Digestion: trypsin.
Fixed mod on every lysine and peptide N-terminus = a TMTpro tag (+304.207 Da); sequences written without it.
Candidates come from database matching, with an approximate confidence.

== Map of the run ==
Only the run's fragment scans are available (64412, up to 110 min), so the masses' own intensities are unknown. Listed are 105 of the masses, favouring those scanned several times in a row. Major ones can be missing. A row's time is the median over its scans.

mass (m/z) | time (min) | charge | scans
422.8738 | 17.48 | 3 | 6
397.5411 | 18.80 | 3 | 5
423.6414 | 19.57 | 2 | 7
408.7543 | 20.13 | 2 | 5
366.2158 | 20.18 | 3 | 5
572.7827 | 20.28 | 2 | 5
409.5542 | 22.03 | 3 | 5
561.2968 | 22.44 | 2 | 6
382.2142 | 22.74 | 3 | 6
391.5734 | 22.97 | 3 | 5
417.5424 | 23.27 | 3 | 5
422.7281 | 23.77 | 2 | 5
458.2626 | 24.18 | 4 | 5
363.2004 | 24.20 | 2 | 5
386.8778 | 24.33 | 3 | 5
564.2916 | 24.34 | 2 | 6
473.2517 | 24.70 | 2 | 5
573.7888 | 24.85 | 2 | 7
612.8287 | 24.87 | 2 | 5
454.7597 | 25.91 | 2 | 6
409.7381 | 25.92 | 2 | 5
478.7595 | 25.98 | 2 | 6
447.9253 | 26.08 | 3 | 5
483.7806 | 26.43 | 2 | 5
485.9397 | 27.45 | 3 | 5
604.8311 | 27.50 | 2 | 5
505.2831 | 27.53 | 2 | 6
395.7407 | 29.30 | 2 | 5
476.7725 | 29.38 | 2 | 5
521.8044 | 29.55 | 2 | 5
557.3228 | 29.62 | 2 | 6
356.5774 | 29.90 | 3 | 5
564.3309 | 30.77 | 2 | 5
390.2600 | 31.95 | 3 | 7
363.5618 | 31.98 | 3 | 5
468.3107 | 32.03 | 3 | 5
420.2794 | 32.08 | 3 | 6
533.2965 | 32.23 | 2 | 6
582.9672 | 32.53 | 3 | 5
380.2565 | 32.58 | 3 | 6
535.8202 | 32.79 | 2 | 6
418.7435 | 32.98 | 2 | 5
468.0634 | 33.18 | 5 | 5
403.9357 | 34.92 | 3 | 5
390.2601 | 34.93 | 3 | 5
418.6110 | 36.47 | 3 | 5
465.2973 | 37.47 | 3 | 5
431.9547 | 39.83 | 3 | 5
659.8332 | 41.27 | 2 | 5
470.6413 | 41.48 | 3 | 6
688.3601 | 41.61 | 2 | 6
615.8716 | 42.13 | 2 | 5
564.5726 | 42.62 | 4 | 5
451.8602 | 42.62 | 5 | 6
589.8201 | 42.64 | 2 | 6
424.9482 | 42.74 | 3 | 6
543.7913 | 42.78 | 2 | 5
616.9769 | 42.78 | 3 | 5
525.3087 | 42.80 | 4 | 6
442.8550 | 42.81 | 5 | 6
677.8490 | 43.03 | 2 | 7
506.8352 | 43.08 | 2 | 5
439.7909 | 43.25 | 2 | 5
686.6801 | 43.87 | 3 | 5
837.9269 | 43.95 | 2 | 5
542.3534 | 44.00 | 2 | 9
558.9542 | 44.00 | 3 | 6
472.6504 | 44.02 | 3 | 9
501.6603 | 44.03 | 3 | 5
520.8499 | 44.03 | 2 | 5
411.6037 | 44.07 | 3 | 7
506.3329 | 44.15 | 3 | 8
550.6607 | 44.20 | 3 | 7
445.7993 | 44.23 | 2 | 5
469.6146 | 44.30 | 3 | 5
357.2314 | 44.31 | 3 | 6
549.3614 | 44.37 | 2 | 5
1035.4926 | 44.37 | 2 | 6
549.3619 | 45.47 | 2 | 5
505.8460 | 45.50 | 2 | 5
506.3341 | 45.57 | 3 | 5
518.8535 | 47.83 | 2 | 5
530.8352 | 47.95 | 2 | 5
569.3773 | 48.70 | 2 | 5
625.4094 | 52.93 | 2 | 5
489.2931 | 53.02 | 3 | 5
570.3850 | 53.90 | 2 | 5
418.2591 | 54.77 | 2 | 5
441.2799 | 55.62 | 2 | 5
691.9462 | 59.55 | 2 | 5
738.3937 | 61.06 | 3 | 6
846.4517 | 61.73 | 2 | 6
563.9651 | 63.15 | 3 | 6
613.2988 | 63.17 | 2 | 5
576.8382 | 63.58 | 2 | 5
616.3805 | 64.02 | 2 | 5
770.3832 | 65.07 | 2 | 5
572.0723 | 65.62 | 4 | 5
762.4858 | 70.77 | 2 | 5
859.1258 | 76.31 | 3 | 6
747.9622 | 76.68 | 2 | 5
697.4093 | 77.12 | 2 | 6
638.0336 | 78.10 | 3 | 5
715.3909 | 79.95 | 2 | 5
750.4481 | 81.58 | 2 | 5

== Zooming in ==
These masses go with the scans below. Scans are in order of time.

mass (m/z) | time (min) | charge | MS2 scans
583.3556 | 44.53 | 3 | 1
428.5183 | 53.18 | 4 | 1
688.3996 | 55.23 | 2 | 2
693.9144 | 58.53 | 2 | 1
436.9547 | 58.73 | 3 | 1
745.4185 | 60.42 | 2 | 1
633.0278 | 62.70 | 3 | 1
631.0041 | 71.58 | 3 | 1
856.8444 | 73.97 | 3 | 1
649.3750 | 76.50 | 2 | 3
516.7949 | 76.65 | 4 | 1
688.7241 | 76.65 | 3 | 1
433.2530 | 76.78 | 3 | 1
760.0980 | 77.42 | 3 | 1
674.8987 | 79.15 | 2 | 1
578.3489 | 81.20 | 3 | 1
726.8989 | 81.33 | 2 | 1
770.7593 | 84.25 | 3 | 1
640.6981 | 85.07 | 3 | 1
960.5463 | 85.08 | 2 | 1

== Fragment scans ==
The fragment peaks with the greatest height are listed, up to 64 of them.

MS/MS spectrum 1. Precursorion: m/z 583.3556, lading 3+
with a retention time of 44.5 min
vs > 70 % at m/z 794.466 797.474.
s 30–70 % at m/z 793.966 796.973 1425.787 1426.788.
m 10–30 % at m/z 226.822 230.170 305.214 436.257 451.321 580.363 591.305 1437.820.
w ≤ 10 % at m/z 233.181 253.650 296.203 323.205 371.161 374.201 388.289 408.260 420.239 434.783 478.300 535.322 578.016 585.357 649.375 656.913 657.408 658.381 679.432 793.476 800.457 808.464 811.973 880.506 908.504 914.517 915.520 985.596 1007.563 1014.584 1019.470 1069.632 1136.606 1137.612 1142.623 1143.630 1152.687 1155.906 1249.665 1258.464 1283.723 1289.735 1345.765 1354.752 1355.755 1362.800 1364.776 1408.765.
First choice: MKSNVEK
Confidence in the match: 99%
Identified fragments:
451.321 y1
580.363 y2
679.432 y3
793.476 y4
880.506 y5
656.913 y6++
436.257 b1
434.783 b2++
478.300 b3++
1069.632 b4
535.322 b4++
649.375 b6++
408.260 a1
305.214 intact tag

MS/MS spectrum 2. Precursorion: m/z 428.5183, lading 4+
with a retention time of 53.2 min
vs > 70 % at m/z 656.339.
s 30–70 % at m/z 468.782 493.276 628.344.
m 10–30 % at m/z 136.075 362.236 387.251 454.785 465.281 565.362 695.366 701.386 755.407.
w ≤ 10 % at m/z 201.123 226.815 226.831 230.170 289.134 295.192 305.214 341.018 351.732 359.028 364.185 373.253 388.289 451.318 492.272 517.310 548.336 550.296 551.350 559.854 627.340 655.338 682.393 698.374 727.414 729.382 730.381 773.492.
First choice: RQLAYPINK
Confidence in the match: 99%
Identified fragments:
451.318 y1
565.362 y2
295.192 b2++
351.732 b3++
773.492 b4
387.251 b4++
468.782 b5++
517.310 b6++
548.336 y2-NH3
136.075 Imm-Y
305.214 intact tag

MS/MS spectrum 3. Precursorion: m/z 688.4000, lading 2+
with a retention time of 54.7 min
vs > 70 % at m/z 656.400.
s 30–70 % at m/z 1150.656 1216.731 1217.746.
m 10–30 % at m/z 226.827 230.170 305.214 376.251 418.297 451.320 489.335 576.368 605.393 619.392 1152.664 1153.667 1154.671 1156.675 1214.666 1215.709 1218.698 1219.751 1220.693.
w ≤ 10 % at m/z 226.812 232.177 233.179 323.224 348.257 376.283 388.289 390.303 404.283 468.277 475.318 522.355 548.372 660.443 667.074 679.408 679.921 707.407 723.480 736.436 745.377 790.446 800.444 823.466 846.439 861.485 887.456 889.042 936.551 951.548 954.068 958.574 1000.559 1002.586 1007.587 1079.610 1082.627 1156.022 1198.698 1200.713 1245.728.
First choice: ALSMM(+15.99)AK
Confidence in the match: 95%
Identified fragments:
451.320 y1
522.355 y2
376.251 b1
489.335 b2
576.368 b3
707.407 b4
605.393 y3-CH4SO
736.436 y4-CH4SO
823.466 y5-CH4SO
936.551 y6-CH4SO
790.446 b5-CH4SO
861.485 b6-CH4SO
348.257 a1
548.372 a3
679.408 a4
656.400 prec-CH4SO++
305.214 intact tag

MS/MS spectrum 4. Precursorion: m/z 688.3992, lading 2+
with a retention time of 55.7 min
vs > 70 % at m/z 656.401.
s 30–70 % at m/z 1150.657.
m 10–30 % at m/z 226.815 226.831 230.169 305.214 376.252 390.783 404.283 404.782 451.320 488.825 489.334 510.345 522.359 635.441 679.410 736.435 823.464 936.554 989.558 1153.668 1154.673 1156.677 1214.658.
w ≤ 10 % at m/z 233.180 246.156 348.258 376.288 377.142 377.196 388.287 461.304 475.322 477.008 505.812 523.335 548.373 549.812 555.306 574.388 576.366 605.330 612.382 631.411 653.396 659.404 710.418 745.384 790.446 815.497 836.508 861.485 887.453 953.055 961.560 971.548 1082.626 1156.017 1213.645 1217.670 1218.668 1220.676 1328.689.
Same precursor as scan 3. A modification may sit on another residue here, which would move the fragments between the two sites. Recurring here: scan 3's b1, b2, b3, y1 and y2.
First choice: ALSM(+15.99)MAK
Confidence in the match: 85%
Identified fragments:
451.320 y1
522.359 y2
653.396 y3
887.453 y5
376.252 b1
489.334 b2
576.366 b3
736.435 y4-CH4SO
823.464 y5-CH4SO
936.554 y6-CH4SO
659.404 b4-CH4SO
790.446 b5-CH4SO
861.485 b6-CH4SO
348.258 a1
548.373 a3
656.401 prec-CH4SO++
305.214 intact tag

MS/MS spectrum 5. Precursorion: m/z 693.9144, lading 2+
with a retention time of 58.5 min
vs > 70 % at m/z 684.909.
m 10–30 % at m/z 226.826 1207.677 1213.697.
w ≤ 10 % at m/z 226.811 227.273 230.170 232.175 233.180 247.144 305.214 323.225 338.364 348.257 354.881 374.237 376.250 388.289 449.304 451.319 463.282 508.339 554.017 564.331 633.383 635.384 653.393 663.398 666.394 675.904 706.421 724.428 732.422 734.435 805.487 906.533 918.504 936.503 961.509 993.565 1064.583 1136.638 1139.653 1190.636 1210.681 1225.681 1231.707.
First choice: AMRAMAK
Confidence in the match: 35%
Identified fragments:
451.319 y1
653.393 y3
724.428 y4
376.250 b1
663.398 b3
734.435 b4
936.503 b6
635.384 y3-H2O
706.421 y4-H2O
918.504 b6-H2O
348.257 a1
684.909 prec-H2O++
305.214 intact tag

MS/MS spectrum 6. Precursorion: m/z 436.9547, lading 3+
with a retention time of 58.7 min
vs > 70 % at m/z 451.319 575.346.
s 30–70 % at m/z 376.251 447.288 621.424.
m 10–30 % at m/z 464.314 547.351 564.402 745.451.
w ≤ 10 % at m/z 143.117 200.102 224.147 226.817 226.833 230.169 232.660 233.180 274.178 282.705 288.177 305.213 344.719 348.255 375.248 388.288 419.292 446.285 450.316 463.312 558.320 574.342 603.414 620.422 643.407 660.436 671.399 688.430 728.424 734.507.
First choice: AAQLGLK
Confidence in the match: 50%
Also possible: AAQIGLK [50%]
Identified fragments, assuming the first:
451.319 y1
564.402 y2
282.705 y2++
621.424 y3
734.507 y4
376.251 b1
447.288 b2
575.346 b3
688.430 b4
745.451 b5
603.414 y3-H2O
558.320 b3-NH3
671.399 b4-NH3
728.424 b5-NH3
348.255 a1
419.292 a2
547.351 a3
660.436 a4
200.102 int. AQ
305.213 intact tag

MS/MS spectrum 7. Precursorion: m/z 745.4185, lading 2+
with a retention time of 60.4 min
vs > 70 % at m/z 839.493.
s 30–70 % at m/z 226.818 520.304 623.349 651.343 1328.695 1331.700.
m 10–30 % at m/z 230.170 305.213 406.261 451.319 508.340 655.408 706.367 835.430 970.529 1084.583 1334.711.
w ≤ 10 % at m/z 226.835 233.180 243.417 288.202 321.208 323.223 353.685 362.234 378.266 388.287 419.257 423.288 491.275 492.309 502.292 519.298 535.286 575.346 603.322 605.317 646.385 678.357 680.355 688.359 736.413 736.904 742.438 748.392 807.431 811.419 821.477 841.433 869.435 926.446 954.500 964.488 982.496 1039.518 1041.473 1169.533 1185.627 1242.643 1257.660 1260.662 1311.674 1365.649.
First choice: TNMPSFGK
Confidence in the match: 99%
Identified fragments:
451.319 y1
508.340 y2
655.408 y3
742.438 y4
839.493 y5
970.529 y6
1084.583 y7
406.261 b1
520.304 b2
651.343 b3
748.392 b4
835.430 b5
982.496 b6
1039.518 b7
821.477 y5-H2O
502.292 b2-H2O
964.488 b6-H2O
378.266 a1
492.309 a2
623.349 a3
807.431 a5
954.500 a6
736.413 prec-H2O++
736.904 prec-NH3++
305.213 intact tag

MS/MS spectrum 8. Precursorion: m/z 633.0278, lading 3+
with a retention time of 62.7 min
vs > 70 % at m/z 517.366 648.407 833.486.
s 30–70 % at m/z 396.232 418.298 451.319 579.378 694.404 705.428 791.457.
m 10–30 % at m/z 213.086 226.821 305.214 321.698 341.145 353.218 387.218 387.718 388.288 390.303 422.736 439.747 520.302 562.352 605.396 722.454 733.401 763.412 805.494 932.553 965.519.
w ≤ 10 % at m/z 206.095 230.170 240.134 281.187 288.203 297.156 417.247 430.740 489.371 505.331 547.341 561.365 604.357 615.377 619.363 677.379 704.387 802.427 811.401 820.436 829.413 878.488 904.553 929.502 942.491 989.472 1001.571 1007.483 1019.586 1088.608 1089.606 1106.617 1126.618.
First choice: LVMGQVSSPDQK
Confidence in the match: 99%
Identified fragments:
451.319 y1
579.378 y2
694.404 y3
791.457 y4
396.232 y4++
878.488 y5
439.747 y5++
965.519 y6
418.298 b1
517.366 b2
648.407 b3
705.428 b4
833.486 b5
932.553 b6
1019.586 b7
1106.617 b8
561.365 y2-H2O
562.352 y2-NH3
677.379 y3-NH3
387.718 y4-NH3++
430.740 y5-H2O++
1001.571 b7-H2O
1088.608 b8-H2O
390.303 a1
489.371 a2
805.494 a5
904.553 a6
213.086 int. PD
341.145 int. PDQ
305.214 intact tag
1089.606 b8-H2O isotope
Probable co-eluting peptide: LEGESAEDGSVMTLR, charge 3, m/z 633.32; its peaks: y2 288.203, b2 547.341, b3 604.357, y5 619.363, b4 733.401, y7 763.412, b5 820.436, y9 1007.483

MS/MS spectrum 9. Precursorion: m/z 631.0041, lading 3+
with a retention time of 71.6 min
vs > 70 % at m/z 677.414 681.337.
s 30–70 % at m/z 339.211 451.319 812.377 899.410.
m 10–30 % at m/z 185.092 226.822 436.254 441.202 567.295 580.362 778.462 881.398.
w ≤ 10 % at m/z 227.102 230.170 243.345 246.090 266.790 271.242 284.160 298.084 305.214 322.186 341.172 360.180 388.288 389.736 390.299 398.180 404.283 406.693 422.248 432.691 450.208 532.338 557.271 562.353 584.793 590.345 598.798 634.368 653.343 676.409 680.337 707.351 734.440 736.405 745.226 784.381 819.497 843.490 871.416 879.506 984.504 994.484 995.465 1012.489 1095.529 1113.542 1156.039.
First choice: MMNMSLTTPEK
Confidence in the match: 99%
Identified fragments:
451.319 y1
580.362 y2
677.414 y3
339.211 y3++
778.462 y4
389.736 y4++
879.506 y5
436.254 b1
567.295 b2
681.337 b3
812.377 b4
899.410 b5
1012.489 b6
1113.542 b7
562.353 y2-H2O
881.398 b5-H2O
994.484 b6-H2O
995.465 b6-NH3
1095.529 b7-H2O
653.343 a3
784.381 a4
871.416 a5
984.504 a6
227.102 int. PE
246.090 int. MN
305.214 intact tag

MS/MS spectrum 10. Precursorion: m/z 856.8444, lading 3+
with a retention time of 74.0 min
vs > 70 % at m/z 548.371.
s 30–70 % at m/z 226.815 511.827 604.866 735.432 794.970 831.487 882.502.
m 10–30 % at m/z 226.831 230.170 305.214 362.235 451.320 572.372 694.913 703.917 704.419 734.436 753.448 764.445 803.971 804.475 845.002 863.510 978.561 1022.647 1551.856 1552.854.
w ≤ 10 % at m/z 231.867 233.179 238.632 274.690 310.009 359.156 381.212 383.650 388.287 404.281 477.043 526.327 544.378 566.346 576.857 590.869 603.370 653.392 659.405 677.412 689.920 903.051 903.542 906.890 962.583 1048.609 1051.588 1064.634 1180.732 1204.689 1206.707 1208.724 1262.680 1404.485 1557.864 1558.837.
First choice: VKADWPTVTVVSEPK
Confidence in the match: 99%
Identified fragments:
451.320 y1
548.371 y2
274.690 y2++
677.412 y3
764.445 y4
863.510 y5
962.583 y6
404.281 b1
1022.647 b4
511.827 b4++
1208.724 b5
604.866 b5++
653.392 b6++
703.917 b7++
753.448 b8++
803.971 b9++
903.051 b11++
659.405 y3-H2O
694.913 b7-H2O++
794.970 b9-H2O++
845.002 b10-NH3++
1180.732 a5
305.214 intact tag
704.419 b7++ isotope
804.475 b9++ isotope

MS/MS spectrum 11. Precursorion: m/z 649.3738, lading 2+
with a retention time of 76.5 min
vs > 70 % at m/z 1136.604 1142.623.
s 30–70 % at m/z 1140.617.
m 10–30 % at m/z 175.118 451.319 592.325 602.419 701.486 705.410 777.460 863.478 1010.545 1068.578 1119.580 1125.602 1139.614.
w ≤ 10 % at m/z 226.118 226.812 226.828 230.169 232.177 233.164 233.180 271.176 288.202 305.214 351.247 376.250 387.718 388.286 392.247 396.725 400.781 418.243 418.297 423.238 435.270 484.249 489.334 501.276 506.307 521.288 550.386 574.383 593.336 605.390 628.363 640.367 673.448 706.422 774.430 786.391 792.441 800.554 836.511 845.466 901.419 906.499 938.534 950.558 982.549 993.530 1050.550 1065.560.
First choice: SEALSAFLR
Confidence in the match: 99%
Identified fragments:
175.118 y1
288.202 y2
435.270 y3
506.307 y4
593.336 y5
706.422 y6
777.460 y7
906.499 y8
392.247 b1
521.288 b2
592.325 b3
705.410 b4
792.441 b5
863.478 b6
1010.545 b7
271.176 y2-NH3
418.243 y3-NH3
774.430 b5-H2O
845.466 b6-H2O
982.549 a7
640.367 prec-H2O++
305.214 intact tag

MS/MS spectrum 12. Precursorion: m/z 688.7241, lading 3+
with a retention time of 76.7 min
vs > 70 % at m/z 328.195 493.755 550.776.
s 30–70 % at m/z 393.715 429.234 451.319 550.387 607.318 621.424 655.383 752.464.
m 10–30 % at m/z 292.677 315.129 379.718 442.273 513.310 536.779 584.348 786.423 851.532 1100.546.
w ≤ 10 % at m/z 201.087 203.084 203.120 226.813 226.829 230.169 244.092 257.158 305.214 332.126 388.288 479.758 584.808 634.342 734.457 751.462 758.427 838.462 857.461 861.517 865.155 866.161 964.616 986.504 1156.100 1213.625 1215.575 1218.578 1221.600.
First choice: HAAAMAENIVMAVK
Confidence in the match: 99%
Identified fragments:
451.319 y1
550.387 y2
621.424 y3
752.464 y4
851.532 y5
964.616 y6
442.273 b1
513.310 b2
257.158 b2++
584.348 b3
292.677 b3++
655.383 b4
328.195 b4++
786.423 b5
393.715 b5++
857.461 b6
429.234 b6++
986.504 b7
493.755 b7++
1100.546 b8
550.776 b8++
1213.625 b9
607.318 b9++
734.457 y4-H2O
758.427 a5
201.087 int. AE
203.084 int. AM
244.092 int. EN
315.129 int. AEN
332.126 int. MAE
305.214 intact tag

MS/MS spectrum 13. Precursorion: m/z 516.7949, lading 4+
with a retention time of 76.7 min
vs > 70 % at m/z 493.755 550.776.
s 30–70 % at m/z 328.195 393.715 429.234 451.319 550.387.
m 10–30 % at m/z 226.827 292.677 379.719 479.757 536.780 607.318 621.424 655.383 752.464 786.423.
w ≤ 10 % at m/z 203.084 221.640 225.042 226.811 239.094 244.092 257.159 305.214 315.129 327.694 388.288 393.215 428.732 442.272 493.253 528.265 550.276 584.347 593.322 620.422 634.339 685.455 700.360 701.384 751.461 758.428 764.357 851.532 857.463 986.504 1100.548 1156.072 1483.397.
Same neutral mass as scan 12, in a different charge state and at about the same time. Shared peaks include scan 12's b8, b8++, b9++, y1, y2, y3, y4 and y5.
First choice: HAAAMAENIVMAVK
Confidence in the match: 99%
Identified fragments:
451.319 y1
550.387 y2
621.424 y3
752.464 y4
851.532 y5
442.272 b1
221.640 b1++
257.159 b2++
584.347 b3
292.677 b3++
655.383 b4
328.195 b4++
786.423 b5
393.715 b5++
857.463 b6
429.234 b6++
986.504 b7
493.755 b7++
1100.548 b8
550.776 b8++
607.318 b9++
758.428 a5
203.084 int. AM
244.092 int. EN
315.129 int. AEN
305.214 intact tag

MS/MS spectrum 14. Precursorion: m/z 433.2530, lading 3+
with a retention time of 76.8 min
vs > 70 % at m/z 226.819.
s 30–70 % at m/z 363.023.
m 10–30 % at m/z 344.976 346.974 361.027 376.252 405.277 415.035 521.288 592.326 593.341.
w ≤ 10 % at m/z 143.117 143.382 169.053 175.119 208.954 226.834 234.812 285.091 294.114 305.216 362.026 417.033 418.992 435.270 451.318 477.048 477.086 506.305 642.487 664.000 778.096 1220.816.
Same neutral mass as scan 11, in a different charge state and at about the same time. Shared peaks include scan 11's b2, b3, y1, y3, y4 and y5.
First choice: SEALSAFLR
Confidence in the match: 99%
Identified fragments:
175.119 y1
435.270 y3
506.305 y4
593.341 y5
521.288 b2
592.326 b3
305.216 intact tag

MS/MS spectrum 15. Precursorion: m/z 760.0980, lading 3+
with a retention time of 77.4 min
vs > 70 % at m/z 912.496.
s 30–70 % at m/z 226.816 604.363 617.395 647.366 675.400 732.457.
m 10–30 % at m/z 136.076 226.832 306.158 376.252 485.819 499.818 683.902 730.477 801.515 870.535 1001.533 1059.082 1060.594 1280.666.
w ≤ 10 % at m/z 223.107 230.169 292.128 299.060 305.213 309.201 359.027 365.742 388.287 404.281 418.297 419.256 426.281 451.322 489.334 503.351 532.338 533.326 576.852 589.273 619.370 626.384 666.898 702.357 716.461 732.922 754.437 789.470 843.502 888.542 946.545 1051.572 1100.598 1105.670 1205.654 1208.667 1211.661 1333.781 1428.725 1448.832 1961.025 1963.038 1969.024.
First choice: NKFPGVDPLLGPEMR
Confidence in the match: 99%
Identified fragments:
306.158 y2
589.273 y5
702.357 y6
912.496 y8
1280.666 y12
419.256 b1
426.281 b2++
499.818 b3++
576.852 b5++
626.384 b6++
683.902 b7++
305.213 intact tag

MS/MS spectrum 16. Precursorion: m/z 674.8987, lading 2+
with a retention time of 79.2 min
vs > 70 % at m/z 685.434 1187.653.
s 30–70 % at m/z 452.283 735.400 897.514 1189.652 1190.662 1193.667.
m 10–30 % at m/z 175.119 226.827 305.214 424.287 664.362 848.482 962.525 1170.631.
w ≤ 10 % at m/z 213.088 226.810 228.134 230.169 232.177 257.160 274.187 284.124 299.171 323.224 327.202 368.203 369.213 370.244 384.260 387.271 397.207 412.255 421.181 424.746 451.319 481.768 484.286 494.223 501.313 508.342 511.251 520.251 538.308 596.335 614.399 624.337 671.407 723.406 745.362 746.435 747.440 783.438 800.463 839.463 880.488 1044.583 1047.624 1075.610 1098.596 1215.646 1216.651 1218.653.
First choice: FPDAINLVR
Confidence in the match: 99%
Identified fragments:
175.119 y1
274.187 y2
387.271 y3
501.313 y4
614.399 y5
685.434 y6
800.463 y7
897.514 y8
452.283 b1
664.362 b3
735.400 b4
848.482 b5
962.525 b6
1075.610 b7
257.160 y2-NH3
370.244 y3-NH3
484.286 y4-NH3
783.438 y7-NH3
880.488 y8-NH3
424.287 a1
213.088 int. PD
228.134 int. IN
284.124 int. PDA
299.171 int. AIN
327.202 int. NLV
397.207 int. PDAI
412.255 int. AINL
511.251 int. PDAIN
624.337 int. PDAINL
305.214 intact tag

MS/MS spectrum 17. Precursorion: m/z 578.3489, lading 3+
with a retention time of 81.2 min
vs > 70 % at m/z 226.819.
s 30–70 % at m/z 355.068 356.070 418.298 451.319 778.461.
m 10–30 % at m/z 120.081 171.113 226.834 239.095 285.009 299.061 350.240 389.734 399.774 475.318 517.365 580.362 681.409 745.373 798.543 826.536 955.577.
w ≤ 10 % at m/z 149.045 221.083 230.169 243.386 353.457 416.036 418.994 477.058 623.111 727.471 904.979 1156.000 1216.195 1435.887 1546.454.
First choice: LVD(-18.01)IVEPTEK
Confidence in the match: 85%
Identified fragments:
451.319 y1
580.362 y2
681.409 y3
778.461 y4
389.734 y4++
418.298 b1
517.365 b2
727.471 b4
826.536 b5
955.577 b6
798.543 a5

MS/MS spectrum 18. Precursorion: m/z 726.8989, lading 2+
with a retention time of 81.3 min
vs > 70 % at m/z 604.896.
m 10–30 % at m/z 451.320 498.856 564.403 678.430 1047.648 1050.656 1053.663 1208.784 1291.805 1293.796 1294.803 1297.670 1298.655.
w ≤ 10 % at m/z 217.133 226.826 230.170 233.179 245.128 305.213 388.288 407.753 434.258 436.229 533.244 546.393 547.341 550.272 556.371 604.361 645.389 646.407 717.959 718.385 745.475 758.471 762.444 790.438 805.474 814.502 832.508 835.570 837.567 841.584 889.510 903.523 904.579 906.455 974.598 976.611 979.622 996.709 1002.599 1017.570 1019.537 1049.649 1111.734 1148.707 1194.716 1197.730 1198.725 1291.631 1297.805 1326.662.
First choice: EIGWLNFNR
Confidence in the match: 90%
Identified fragments:
436.229 y3
550.272 y4
906.455 y7
1019.537 y8
434.258 b1
547.341 b2
604.361 b3
790.438 b4
903.523 b5
1017.570 b6
533.244 y4-NH3
762.444 a4
718.385 prec-NH3++
305.213 intact tag

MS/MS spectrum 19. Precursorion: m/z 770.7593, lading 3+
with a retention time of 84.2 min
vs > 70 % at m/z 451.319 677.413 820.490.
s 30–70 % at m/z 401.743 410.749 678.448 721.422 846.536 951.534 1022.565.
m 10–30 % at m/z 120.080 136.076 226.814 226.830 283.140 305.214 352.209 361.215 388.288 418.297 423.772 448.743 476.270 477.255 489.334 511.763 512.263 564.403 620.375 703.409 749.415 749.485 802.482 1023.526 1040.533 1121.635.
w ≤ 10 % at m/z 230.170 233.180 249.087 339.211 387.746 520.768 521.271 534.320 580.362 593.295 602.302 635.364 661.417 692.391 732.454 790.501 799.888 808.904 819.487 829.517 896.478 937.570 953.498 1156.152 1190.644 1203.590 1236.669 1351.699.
First choice: TGATGGFGSYVAFIPEK
Confidence in the match: 99%
Identified fragments:
451.319 y1
580.362 y2
677.413 y3
339.211 y3++
790.501 y4
937.570 y5
534.320 b3
635.364 b4
692.391 b5
749.415 b6
896.478 b7
953.498 b8
1040.533 b9
1203.590 b10
120.080 Imm-F
136.076 Imm-Y
305.214 intact tag

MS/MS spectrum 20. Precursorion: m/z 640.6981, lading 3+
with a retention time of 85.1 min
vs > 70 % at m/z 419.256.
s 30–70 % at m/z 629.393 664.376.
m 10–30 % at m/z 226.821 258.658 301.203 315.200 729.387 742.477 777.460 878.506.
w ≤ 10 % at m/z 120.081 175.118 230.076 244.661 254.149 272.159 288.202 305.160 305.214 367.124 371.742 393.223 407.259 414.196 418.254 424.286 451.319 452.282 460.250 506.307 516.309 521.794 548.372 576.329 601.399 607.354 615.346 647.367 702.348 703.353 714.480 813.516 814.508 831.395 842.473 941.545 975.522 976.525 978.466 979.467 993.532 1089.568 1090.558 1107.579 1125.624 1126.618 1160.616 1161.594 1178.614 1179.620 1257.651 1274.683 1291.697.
First choice: NPLLANDTIGTLAFR
Confidence in the match: 99%
Identified fragments:
175.118 y1
393.223 y3
506.307 y4
607.354 y5
664.376 y6
777.460 y7
878.506 y8
993.532 y9
1107.579 y10
1178.614 y11
1291.697 y12
419.256 b1
516.309 b2
629.393 b3
742.477 b4
813.516 b5
305.160 y2-NH3
975.522 y9-H2O
1089.568 y10-H2O
1090.558 y10-NH3
1161.594 y11-NH3
1125.624 b8-H2O
601.399 a3
714.480 a4
230.076 int. ND
254.149 int. TIG-H2O
272.159 int. TIG
414.196 int. LAND
120.081 Imm-F
305.214 intact tag
1126.618 b8-H2O isotope
1179.620 y11 isotope
Probable co-eluting peptide: FYNLVFENQGDLR, charge 3, m/z 640.34; its peaks: y2 288.202, y4 460.250, b2 615.346, y6 702.348, b3 729.387, y7 831.395, b4 842.473, b5 941.545, y8 978.466

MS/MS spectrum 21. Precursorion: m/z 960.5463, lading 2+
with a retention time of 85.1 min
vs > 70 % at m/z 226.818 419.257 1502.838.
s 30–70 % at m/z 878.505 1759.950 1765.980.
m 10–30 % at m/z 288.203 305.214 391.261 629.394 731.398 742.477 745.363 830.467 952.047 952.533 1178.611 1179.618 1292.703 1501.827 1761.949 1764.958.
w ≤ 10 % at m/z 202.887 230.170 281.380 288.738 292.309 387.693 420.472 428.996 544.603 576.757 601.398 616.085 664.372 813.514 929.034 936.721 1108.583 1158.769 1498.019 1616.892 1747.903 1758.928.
The same neutral mass as scan 20, in a different charge state and at about the same time. Shared peaks include scan 20's b1, b3, b4, b5, y6, y8 and y11.
First choice: NPLLANDTIGTLAFR
Confidence in the match: 90%
Identified fragments:
664.372 y6
878.505 y8
1178.611 y11
1501.827 y14
419.257 b1
629.394 b3
742.477 b4
813.514 b5
391.261 a1
601.398 a3
305.214 intact tag

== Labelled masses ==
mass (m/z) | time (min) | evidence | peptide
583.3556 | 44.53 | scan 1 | MKSNVEK
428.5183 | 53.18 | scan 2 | RQLAYPINK
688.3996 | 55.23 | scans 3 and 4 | ALSMM(+15.99)AK
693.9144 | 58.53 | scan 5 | AMRAMAK (only a guess)
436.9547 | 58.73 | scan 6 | AAQLGLK (I or L uncertain)
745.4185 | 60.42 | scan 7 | TNMPSFGK
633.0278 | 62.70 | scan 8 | LVMGQVSSPDQK
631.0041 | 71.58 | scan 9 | MMNMSLTTPEK
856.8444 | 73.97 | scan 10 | VKADWPTVTVVSEPK
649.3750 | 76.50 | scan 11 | SEALSAFLR
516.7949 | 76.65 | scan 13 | HAAAMAENIVMAVK
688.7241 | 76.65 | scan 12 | HAAAMAENIVMAVK
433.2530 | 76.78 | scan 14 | SEALSAFLR
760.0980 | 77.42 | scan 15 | NKFPGVDPLLGPEMR
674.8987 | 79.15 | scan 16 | FPDAINLVR
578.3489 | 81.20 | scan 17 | LVD(-18.01)IVEPTEK
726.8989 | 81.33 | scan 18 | EIGWLNFNR
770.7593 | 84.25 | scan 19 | TGATGGFGSYVAFIPEK
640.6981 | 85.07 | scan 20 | NPLLANDTIGTLAFR
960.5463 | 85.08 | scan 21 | NPLLANDTIGTLAFR